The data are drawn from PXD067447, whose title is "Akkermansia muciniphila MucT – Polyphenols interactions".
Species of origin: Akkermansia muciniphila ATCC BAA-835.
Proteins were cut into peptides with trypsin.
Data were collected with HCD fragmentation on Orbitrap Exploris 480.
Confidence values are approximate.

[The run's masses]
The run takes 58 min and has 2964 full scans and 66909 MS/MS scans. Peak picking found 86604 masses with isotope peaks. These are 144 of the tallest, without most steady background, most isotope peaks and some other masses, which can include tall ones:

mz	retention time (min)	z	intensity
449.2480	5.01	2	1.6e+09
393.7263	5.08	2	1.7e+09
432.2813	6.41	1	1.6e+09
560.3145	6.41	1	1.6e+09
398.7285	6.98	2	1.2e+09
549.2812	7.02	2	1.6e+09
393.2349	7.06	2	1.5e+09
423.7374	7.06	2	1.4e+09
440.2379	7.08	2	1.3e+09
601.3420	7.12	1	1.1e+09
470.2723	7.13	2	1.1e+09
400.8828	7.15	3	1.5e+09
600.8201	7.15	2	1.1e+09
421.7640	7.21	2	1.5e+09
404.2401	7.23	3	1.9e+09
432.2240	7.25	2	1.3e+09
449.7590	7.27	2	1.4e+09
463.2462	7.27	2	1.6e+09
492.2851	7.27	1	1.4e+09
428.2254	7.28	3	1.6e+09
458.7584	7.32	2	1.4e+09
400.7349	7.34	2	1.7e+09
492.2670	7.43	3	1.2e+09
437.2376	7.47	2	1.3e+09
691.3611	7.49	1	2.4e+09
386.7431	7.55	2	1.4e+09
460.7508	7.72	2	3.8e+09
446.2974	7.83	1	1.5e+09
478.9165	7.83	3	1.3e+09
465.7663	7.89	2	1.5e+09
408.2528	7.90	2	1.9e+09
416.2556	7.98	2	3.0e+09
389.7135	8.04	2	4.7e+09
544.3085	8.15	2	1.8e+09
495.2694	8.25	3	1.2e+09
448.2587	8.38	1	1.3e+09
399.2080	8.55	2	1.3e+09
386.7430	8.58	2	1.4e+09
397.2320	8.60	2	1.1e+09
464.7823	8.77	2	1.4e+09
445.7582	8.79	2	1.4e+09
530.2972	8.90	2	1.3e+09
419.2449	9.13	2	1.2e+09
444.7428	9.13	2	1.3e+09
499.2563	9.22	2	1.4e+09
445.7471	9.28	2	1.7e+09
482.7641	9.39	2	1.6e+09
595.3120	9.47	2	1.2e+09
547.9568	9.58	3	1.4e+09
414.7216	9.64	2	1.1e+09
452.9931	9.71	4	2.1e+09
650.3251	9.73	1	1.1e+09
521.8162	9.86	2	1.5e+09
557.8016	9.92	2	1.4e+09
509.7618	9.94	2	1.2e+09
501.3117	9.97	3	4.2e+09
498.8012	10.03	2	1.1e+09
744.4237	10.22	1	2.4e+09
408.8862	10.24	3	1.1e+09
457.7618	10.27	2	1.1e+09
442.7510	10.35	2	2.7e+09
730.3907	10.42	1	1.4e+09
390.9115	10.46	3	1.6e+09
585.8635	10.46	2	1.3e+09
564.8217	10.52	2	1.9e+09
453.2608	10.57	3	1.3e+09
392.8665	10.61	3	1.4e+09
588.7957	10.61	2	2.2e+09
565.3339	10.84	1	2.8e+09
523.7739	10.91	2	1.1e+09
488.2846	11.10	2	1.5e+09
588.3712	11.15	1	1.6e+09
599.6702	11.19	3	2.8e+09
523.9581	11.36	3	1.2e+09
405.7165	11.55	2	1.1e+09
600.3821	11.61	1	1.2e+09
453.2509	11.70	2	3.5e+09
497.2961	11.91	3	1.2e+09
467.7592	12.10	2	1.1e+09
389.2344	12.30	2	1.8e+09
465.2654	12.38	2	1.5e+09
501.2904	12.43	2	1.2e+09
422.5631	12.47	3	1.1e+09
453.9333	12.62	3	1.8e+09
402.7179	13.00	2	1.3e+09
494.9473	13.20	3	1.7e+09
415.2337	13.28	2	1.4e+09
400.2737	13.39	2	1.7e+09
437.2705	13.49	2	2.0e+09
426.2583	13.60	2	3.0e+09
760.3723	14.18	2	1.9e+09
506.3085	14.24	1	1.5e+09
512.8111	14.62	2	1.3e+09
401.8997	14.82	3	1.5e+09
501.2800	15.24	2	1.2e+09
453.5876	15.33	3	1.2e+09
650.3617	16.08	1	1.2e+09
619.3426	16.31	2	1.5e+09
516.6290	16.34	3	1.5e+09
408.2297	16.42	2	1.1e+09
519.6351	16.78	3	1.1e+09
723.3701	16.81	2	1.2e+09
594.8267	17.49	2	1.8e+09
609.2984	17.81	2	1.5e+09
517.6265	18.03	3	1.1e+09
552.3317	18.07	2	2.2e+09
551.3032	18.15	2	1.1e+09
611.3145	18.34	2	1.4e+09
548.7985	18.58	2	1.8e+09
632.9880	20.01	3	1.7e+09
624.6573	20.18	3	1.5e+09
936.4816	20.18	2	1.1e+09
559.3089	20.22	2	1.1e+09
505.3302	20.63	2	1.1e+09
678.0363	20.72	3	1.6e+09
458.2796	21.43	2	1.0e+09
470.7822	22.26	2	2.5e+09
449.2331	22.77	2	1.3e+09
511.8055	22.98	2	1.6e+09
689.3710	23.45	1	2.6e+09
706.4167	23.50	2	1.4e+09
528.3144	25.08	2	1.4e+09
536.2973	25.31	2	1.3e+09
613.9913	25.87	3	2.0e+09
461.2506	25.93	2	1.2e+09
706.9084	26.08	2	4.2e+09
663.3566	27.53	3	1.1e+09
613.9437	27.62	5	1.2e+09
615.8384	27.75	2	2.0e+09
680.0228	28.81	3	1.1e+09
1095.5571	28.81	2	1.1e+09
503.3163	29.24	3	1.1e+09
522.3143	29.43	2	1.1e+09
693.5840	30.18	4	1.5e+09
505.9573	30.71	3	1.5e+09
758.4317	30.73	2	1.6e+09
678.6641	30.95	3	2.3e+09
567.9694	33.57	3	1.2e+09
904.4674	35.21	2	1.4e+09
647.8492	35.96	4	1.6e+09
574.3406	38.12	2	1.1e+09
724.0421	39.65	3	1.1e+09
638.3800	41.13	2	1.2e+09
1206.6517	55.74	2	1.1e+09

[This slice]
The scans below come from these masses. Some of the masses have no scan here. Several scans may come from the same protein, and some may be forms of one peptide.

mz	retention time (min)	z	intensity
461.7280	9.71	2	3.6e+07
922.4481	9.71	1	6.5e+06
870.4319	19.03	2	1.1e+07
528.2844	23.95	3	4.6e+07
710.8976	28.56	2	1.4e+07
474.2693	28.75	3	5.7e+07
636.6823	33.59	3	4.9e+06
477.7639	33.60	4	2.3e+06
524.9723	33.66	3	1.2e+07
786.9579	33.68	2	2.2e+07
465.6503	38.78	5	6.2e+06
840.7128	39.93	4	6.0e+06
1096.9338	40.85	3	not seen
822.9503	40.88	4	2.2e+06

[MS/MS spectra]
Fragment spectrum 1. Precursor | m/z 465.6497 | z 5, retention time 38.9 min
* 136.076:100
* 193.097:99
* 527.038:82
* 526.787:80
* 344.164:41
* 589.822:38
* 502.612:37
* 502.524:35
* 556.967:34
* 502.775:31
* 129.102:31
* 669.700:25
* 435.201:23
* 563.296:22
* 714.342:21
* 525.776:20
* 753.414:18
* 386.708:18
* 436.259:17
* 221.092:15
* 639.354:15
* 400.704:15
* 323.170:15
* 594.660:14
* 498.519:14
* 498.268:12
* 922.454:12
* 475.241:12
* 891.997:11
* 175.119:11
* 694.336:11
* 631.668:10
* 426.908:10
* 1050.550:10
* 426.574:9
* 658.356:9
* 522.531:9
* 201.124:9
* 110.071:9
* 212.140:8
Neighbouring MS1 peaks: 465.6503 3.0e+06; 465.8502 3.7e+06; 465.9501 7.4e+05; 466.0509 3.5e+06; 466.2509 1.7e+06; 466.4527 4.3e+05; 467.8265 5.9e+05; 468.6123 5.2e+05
Peak identities: 136.076 [imm Y] | 193.097 [a2] | 589.822 [y9++] | 502.612 [y12+++] | 556.967 [y13+++] | 669.700 [y16+++] | 435.201 [y3] | 563.296 [y4] | 714.342 [int(PPQLYD)] | 525.776 [y8++] | 753.414 [y12++] | 436.259 [int(PPQL)] | 221.092 [b2] | 639.354 [y10++] | 323.170 [int(PPQ)] | 594.660 [y14+++] | 922.454 [y7] | 175.119 [y1] | 694.336 [y5] | 426.908 [y10+++ 13C] | 1050.550 [y8] | 426.574 [y10+++]
ID: GYPPQLYDLVKKEVMKMER (near certain)
Source protein: Redoxin domain protein (Amuc_2173, B2UPV2)

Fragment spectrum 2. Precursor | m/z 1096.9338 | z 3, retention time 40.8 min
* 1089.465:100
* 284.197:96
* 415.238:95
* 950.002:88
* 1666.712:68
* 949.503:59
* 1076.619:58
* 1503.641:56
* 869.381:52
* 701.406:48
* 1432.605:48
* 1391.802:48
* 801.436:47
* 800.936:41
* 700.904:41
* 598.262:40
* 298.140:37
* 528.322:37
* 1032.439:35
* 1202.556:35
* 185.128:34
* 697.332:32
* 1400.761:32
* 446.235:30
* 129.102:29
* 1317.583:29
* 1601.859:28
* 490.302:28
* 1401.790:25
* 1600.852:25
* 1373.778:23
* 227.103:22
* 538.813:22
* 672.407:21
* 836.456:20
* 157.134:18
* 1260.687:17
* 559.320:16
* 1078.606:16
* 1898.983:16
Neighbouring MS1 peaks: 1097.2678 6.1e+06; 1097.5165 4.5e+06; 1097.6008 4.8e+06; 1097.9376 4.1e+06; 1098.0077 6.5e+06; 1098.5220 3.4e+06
Peak identities: 950.002 [y20++ 13C] | 949.503 [y20++] | 1076.619 [y11] | 701.406 [y15++ 13C] | 1391.802 [b12] | 801.436 [y17++ 13C] | 800.936 [y17++] | 700.904 [y15++] | 298.140 [int(PEA)] | 446.235 [y5] | 129.102 [y1-H2O] | 1601.859 [y17 13C] | 490.302 [b4] | 1600.852 [y17] | 1373.778 [b12-H2O] | 538.813 [y11++] | 672.407 [y7] | 836.456 [y18++] | 1260.687 [b11-H2O] | 559.320 [y6] | 1078.606 [b9]
ID: KITFPIYQSLSIPEAPCPGGLPHAVLIGANGK (very likely)
Source protein: Redoxin domain protein (Amuc_2173, B2UPV2)
Likely interfering peptide: AIVMIYADDLGYGDVGCYGAK/2 at m/z 1097.51, with 185.128 [b2] | 284.197 [b3] | 415.238 [b4] | 528.322 [b5] | 598.262 [y6] | 697.332 [y7] | 869.381 [y9] | 1032.439 [y10] | 1089.465 [y11] | 1202.556 [y12] | 1317.583 [y13] | 1432.605 [y14] | 1503.641 [y15] | 1666.712 [y16]

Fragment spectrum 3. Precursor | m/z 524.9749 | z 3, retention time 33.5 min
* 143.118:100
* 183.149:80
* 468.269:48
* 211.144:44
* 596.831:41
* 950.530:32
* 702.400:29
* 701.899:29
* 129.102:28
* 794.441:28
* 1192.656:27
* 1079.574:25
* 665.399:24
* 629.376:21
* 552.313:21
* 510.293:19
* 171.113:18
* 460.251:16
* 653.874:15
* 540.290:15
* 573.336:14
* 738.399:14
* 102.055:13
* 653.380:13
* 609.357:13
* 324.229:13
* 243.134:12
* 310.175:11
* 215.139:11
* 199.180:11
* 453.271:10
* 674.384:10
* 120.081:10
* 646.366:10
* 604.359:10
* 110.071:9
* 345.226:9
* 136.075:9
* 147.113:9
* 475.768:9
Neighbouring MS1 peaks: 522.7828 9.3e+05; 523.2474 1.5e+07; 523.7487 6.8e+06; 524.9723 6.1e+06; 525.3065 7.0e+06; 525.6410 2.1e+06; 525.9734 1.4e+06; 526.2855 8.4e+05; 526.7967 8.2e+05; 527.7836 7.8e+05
Peak identities: 143.118 [a2] | 183.149 [int(LP-CO)] | 468.269 [y12+++] | 211.144 [int(LP)] | 596.831 [y10++] | 950.530 [y8] | 702.400 [y12++ 13C] | 701.899 [y12++] | 129.102 [y1-H2O] | 794.441 [y6] | 1192.656 [y10] | 1079.574 [y9] | 665.399 [y5] | 552.313 [y4] | 510.293 [int(PILEG)] | 171.113 [b2] | 540.290 [y9++] | 102.055 [imm E] | 653.380 [y11++] | 609.357 [int(PILEGV)] | 324.229 [int(LPI)] | 243.134 [int(LE)] | 310.175 [y2] | 215.139 [int(LE-CO)] | 453.271 [int(PILE)] | 136.075 [imm Y] | 147.113 [y1] | 475.768 [y8++]
ID: GLPILEGVELNKYK (very likely)
Source protein: Redoxin domain protein (Amuc_2173, B2UPV2)

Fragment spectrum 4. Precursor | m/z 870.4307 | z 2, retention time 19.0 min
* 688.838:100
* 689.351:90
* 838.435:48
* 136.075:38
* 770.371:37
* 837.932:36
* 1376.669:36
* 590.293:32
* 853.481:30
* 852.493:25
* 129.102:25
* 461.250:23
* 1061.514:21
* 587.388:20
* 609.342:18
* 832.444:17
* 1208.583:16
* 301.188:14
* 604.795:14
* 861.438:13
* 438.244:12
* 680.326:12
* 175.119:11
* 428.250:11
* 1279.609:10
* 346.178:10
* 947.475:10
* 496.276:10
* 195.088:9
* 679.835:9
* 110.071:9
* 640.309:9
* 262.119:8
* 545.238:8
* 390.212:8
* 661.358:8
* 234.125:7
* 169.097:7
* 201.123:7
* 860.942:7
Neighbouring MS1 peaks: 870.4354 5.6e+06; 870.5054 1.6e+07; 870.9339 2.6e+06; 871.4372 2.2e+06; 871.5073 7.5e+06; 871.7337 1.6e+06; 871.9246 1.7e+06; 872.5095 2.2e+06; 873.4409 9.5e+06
Peak identities: 688.838 [y13++] | 136.075 [imm Y] | 770.371 [y14++] | 1376.669 [y13] | 129.102 [y1-H2O] | 1061.514 [y10] | 832.444 [y8] | 1208.583 [y11] | 301.188 [y3] | 604.795 [y11++] | 438.244 [y4] | 680.326 [y13-NH3++] | 1279.609 [y12] | 346.178 [b3-H2O] | 947.475 [y9] | 195.088 [int(HG)] | 679.835 [y13-H2O++] | 110.071 [imm H] | 640.309 [y12++] | 262.119 [int(FN)] | 545.238 [int(PAFND)] | 234.125 [int(FN-CO)] | 169.097 [int(PA)] | 201.123 [b2]
ID: VTYPAFNDGSHIHGPK (near certain)
Source protein: Redoxin domain protein (Amuc_2173, B2UPV2)

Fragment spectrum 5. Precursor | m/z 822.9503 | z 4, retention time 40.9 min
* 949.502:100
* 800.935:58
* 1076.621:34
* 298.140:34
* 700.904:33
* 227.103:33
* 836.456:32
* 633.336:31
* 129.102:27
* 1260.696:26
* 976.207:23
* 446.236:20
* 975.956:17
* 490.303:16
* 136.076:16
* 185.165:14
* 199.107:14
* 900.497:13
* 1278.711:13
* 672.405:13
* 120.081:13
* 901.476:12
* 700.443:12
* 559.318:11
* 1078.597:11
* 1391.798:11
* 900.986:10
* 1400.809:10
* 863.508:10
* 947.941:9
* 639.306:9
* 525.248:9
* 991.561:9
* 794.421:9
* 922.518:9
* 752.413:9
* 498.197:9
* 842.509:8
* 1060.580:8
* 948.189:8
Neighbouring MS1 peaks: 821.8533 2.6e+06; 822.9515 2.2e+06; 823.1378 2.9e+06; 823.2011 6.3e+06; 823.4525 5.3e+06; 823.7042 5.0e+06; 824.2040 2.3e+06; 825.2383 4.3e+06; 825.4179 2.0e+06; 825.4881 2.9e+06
Same neutral mass as scan 2, at another charge and at about the same time. Shared peaks include scan 2's y5, y6, y7, y11, y15++, y17++, y18++ and y20++.
Peak identities: 949.502 [y20++] | 800.935 [y17++] | 1076.621 [y11] | 298.140 [int(PEA)] | 700.904 [y15++] | 227.103 [int(PE)] | 836.456 [y18++] | 633.336 [y20+++] | 129.102 [y1-H2O] | 1260.696 [b11-H2O] | 446.236 [y5] | 490.303 [b4] | 136.076 [imm Y] | 199.107 [int(PE-CO)] | 1278.711 [b11] | 672.405 [y7] | 120.081 [imm F] | 901.476 [y27+++] | 700.443 [b6] | 559.318 [y6] | 1078.597 [b9] | 1391.798 [b12] | 1400.809 [y15] | 863.508 [b7] | 525.248 [int(PCPGGL)] | 991.561 [b8] | 752.413 [y16++] | 842.509 [y9] | 1060.580 [b9-H2O]
ID: KITFPIYQSLSIPEAPCPGGLPHAVLIGANGK (near certain)
Source protein: Redoxin domain protein (Amuc_2173, B2UPV2)

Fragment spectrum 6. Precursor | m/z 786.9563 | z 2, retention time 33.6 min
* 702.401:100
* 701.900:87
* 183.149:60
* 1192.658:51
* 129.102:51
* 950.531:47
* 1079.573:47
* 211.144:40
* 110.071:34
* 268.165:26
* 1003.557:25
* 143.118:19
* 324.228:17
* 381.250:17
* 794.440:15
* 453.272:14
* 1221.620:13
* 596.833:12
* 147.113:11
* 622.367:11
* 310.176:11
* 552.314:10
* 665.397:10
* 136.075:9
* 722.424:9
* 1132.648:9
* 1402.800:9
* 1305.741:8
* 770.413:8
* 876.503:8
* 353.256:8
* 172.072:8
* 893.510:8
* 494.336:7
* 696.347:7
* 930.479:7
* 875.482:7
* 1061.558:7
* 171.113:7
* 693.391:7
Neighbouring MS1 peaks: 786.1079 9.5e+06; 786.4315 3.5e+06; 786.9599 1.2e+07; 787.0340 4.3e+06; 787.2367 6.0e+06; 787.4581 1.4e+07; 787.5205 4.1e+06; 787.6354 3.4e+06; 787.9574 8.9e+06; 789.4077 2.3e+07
Same neutral mass as scan 3, in a different charge state and at about the same time. Recurring here: that scan's y4, y5, y6, y8, y9, y10, y10++ and y12++.
Peak identities: 702.401 [y12++ 13C] | 701.900 [y12++] | 183.149 [int(LP-CO)] | 1192.658 [y10] | 129.102 [y1-H2O] | 950.531 [y8] | 1079.573 [y9] | 211.144 [int(LP)] | 268.165 [b3] | 143.118 [a2] | 324.228 [int(LPI)] | 381.250 [b4] | 794.440 [y6] | 453.272 [int(PILE)] | 596.833 [y10++] | 147.113 [y1] | 310.176 [y2] | 552.314 [y4] | 665.397 [y5] | 136.075 [imm Y] | 1402.800 [y12] | 1305.741 [y11] | 353.256 [a4] | 893.510 [y7] | 494.336 [b5] | 1061.558 [y9-H2O] | 171.113 [b2] | 693.391 [y12-NH3++]
ID: GLPILEGVELNKYK (near certain)
Source protein: Redoxin domain protein (Amuc_2173, B2UPV2)

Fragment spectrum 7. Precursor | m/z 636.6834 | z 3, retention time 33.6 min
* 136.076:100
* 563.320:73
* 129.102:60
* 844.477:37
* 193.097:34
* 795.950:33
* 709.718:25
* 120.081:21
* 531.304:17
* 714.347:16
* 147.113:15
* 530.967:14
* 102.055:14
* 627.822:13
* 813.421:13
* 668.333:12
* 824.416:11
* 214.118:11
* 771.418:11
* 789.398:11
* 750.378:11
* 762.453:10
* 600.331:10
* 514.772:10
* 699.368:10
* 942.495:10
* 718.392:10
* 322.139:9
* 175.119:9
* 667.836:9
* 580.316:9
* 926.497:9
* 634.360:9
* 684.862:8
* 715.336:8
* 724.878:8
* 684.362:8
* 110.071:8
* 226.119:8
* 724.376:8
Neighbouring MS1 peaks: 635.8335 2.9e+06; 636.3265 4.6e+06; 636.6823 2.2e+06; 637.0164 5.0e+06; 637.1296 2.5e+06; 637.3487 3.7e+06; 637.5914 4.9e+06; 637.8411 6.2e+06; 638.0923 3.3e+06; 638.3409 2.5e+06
Against scan 1, the neutral mass is about 416.18 Da lighter. Moved by the same mass, divided by the ion's charge: scan 1's y4 to 147.113 (y1 here), y8 to 634.360 (y5 here), y16+++ to 530.967 (y13+++ here).
Peak identities: 136.076 [imm Y] | 563.320 [y14+++] | 129.102 [y1-H2O] | 844.477 [y14++] | 193.097 [a2] | 795.950 [y13++] | 531.304 [y13+++ 13C] | 714.347 [int(PPQLYD)] | 147.113 [y1] | 530.967 [y13+++] | 102.055 [imm E] | 762.453 [y6] | 634.360 [y5]
ID: GYPPQLYDLVKKEVMK (very likely)
Source protein: Redoxin domain protein (Amuc_2173, B2UPV2)

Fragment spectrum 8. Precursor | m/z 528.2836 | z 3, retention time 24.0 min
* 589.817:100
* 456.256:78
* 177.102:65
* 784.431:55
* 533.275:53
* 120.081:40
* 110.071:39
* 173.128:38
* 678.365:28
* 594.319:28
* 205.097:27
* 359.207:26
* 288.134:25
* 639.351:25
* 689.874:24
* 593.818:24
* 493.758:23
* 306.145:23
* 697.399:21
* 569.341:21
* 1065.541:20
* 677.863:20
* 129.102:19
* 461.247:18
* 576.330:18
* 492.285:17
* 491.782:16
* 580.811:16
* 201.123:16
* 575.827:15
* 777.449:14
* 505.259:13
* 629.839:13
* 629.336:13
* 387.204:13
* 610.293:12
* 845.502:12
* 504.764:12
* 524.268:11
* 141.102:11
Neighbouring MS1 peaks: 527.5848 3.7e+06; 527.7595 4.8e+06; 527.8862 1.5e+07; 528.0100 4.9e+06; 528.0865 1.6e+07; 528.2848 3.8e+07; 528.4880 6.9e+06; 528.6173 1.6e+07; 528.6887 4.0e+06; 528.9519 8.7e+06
Peak identities: 589.817 [y11++] | 456.256 [y4] | 177.102 [a2] | 784.431 [y7] | 533.275 [y10++] | 120.081 [imm F] | 110.071 [imm H] | 173.128 [int(TV-CO)] | 205.097 [b2] | 359.207 [y3] | 288.134 [b3-H2O] | 639.351 [y12++] | 689.874 [y13++] | 306.145 [b3] | 697.399 [y6] | 569.341 [y5] | 1065.541 [y10] | 461.247 [y8++] | 580.811 [y11-H2O++] | 201.123 [int(TV)] | 387.204 [b4-H2O] | 504.764 [y9++] | 524.268 [y10-H2O++]
ID: GFTVIGSHSQLPSPR (near certain)
Source protein: Redoxin domain protein (Amuc_2173, B2UPV2)

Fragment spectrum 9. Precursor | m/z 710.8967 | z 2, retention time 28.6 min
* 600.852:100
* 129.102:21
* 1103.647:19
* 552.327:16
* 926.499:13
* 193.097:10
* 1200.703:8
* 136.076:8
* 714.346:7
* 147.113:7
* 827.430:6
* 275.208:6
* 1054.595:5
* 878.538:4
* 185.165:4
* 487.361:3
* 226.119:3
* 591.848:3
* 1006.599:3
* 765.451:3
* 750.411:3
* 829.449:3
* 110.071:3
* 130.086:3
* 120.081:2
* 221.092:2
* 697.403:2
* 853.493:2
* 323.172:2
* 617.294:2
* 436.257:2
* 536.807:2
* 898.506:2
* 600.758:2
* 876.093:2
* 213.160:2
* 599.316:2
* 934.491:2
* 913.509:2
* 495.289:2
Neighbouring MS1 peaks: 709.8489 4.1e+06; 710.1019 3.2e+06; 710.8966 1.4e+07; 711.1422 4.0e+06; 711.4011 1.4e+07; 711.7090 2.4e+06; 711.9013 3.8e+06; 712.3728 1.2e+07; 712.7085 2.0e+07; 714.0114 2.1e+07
Against scan 7, the neutral mass is about 487.25 Da lighter. Recurring here: that scan's y1. Shifted by that mass, divided by the ion's charge: scan 7's y6 to 275.208 (y2 here), y13++ to 552.327 (y9++ here), y14++ to 600.852 (y10++ here).
Peak identities: 600.852 [y10++] | 129.102 [y1-H2O] | 1103.647 [y9] | 552.327 [y9++] | 193.097 [a2] | 1200.703 [y10] | 136.076 [imm Y] | 714.346 [int(PPQLYD)] | 147.113 [y1] | 275.208 [y2] | 878.538 [y7] | 185.165 [int(LV-CO)] | 487.361 [y4] | 226.119 [int(PQ)] | 591.848 [y10-H2O++] | 1006.599 [y8] | 765.451 [y6] | 130.086 [y1-NH3] | 221.092 [b2] | 323.172 [int(PPQ)] | 617.294 [int(PQLYD)] | 436.257 [int(PPQL)] | 213.160 [int(LV)] | 599.316 [int(PPQLY)] | 495.289 [y8-NH3++]
ID: GYPPQLYDLVKK (near certain)
Source protein: Redoxin domain protein (Amuc_2173, B2UPV2)

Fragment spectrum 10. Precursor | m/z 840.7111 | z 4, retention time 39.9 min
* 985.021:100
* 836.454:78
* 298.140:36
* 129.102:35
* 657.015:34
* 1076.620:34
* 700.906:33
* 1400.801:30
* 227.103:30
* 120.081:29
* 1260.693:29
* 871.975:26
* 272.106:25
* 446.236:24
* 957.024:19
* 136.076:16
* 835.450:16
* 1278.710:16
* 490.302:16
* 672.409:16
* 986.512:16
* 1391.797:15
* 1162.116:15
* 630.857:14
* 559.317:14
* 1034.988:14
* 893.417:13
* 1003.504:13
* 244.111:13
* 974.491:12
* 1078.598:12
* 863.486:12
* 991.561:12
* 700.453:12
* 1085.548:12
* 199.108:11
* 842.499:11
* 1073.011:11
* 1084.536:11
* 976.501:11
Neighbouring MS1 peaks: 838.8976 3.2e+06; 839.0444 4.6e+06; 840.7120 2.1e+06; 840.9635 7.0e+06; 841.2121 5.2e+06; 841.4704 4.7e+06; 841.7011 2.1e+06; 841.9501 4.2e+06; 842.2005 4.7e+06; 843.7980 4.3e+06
Peak identities: 985.021 [y20++] | 836.454 [y17++] | 298.140 [int(PEA)] | 129.102 [y1-H2O] | 657.015 [y20+++] | 1076.620 [y11] | 700.906 [y15++] | 1400.801 [y15] | 227.103 [int(PE)] | 120.081 [imm F] | 1260.693 [b11-H2O] | 871.975 [y18++] | 272.106 [int(PC(+71.04))] | 446.236 [y5] | 136.076 [imm Y] | 1278.710 [b11] | 490.302 [b4] | 672.409 [y7] | 1391.797 [b12] | 630.857 [b11-H2O++] | 559.317 [y6] | 244.111 [int(PC(+71.04)-CO)] | 1078.598 [b9] | 991.561 [b8] | 199.108 [int(PE-CO)] | 842.499 [y9] | 976.501 [y20-NH3++]
ID: KITFPIYQSLSIPEAPC(+71.04)PGGLPHAVLIGANGK (toss-up)
Source protein: Redoxin domain protein (Amuc_2173, B2UPV2), if the peptide is right

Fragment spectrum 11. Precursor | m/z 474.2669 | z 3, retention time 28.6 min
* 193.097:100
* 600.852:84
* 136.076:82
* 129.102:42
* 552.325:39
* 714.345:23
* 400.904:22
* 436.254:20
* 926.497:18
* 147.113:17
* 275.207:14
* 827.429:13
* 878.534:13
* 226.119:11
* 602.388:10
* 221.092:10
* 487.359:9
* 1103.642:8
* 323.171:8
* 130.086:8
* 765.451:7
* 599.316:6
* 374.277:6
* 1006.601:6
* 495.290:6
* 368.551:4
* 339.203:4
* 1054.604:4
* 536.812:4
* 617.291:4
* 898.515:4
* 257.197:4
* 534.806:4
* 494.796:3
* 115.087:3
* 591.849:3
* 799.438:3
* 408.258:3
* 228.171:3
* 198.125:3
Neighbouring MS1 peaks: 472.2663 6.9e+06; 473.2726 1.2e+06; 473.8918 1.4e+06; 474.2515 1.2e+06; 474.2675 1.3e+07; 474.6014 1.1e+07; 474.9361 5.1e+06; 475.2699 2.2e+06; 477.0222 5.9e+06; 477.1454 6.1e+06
Same neutral mass as scan 9, in a different charge state and at about the same time. Recurring here: that scan's y2, y4, y6, y7, y8, y9, y9++ and y10++.
Peak identities: 193.097 [a2] | 600.852 [y10++] | 136.076 [imm Y] | 129.102 [y1-H2O] | 552.325 [y9++] | 714.345 [int(PPQLYD)] | 400.904 [y10+++] | 436.254 [int(PPQL)] | 147.113 [y1] | 275.207 [y2] | 878.534 [y7] | 226.119 [int(PQ)] | 602.388 [y5] | 221.092 [b2] | 487.359 [y4] | 1103.642 [y9] | 323.171 [int(PPQ)] | 130.086 [y1-NH3] | 765.451 [y6] | 599.316 [int(PPQLY)] | 374.277 [y3] | 1006.601 [y8] | 495.290 [y8-NH3++] | 368.551 [y9+++] | 339.203 [int(PQL)] | 617.291 [int(PQLYD)] | 257.197 [y2-H2O] | 494.796 [y8-H2O++] | 591.849 [y10-H2O++] | 228.171 [int(VK)] | 198.125 [int(PQ-CO)]
ID: GYPPQLYDLVKK (near certain)
Source protein: Redoxin domain protein (Amuc_2173, B2UPV2)

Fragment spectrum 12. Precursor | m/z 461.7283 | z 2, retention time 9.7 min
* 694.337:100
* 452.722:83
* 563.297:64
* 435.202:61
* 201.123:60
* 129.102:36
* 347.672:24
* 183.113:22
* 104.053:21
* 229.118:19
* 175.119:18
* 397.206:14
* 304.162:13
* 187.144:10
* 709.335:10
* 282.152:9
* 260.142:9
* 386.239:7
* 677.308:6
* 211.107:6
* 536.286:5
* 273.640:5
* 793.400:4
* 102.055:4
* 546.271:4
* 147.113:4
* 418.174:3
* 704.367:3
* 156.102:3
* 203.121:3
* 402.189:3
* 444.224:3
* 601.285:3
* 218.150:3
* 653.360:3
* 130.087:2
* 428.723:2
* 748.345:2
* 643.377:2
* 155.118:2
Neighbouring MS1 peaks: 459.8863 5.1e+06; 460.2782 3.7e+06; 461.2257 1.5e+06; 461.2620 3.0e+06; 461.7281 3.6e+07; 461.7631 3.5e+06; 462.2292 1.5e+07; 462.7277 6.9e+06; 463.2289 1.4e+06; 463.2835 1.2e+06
Against scan 1, this peptide measures about 1401.77 Da lighter. Shared peaks include that scan's y1, y3, y4 and y5.
Peak identities: 694.337 [y5] | 452.722 [prec-H2O++] | 563.297 [y4] | 435.202 [y3] | 201.123 [a2] | 347.672 [y5++] | 104.053 [imm M] | 229.118 [b2] | 175.119 [y1] | 397.206 [y6++] | 304.162 [y2] | 282.152 [y4++] | 260.142 [int(MK)] | 677.308 [y5-NH3] | 211.107 [b2-H2O] | 273.640 [y4-NH3++] | 793.400 [y6] | 102.055 [a1] | 546.271 [y4-NH3] | 418.174 [y3-NH3] | 601.285 [b5-H2O]
ID: EVMKMER (near certain)
Source protein: Redoxin domain protein (Amuc_2173, B2UPV2)

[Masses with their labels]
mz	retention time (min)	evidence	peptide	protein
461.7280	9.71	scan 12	EVMKMER	Redoxin domain protein (B2UPV2)
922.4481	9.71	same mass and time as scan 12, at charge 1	EVMKMER	Redoxin domain protein (B2UPV2)
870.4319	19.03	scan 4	VTYPAFNDGSHIHGPK	Redoxin domain protein (B2UPV2)
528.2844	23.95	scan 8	GFTVIGSHSQLPSPR	Redoxin domain protein (B2UPV2)
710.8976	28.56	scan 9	GYPPQLYDLVKK	Redoxin domain protein (B2UPV2)
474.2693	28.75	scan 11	GYPPQLYDLVKK	Redoxin domain protein (B2UPV2)
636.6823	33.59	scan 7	GYPPQLYDLVKKEVMK	Redoxin domain protein (B2UPV2)
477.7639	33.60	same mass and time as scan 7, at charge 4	GYPPQLYDLVKKEVMK	Redoxin domain protein (B2UPV2)
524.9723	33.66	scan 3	GLPILEGVELNKYK	Redoxin domain protein (B2UPV2)
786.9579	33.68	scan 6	GLPILEGVELNKYK	Redoxin domain protein (B2UPV2)
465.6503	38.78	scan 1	GYPPQLYDLVKKEVMKMER	Redoxin domain protein (B2UPV2)
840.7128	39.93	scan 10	KITFPIYQSLSIPEAPC(+71.04)PGGLPHAVLIGANGK (only a guess)	Redoxin domain protein (B2UPV2), if the peptide is right
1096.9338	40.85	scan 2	KITFPIYQSLSIPEAPCPGGLPHAVLIGANGK	Redoxin domain protein (B2UPV2)
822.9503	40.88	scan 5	KITFPIYQSLSIPEAPCPGGLPHAVLIGANGK	Redoxin domain protein (B2UPV2)

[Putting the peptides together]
- Scans 1, 2, 3, 4, 5, 6, 7, 8, 9, 11 and 12: 8 peptides of Redoxin domain protein (Amuc_2173, B2UPV2). These scans cover residues 33-48, 89-103, 112-143 and 148-180 of its 336 residues. Scan 10 may belong here too.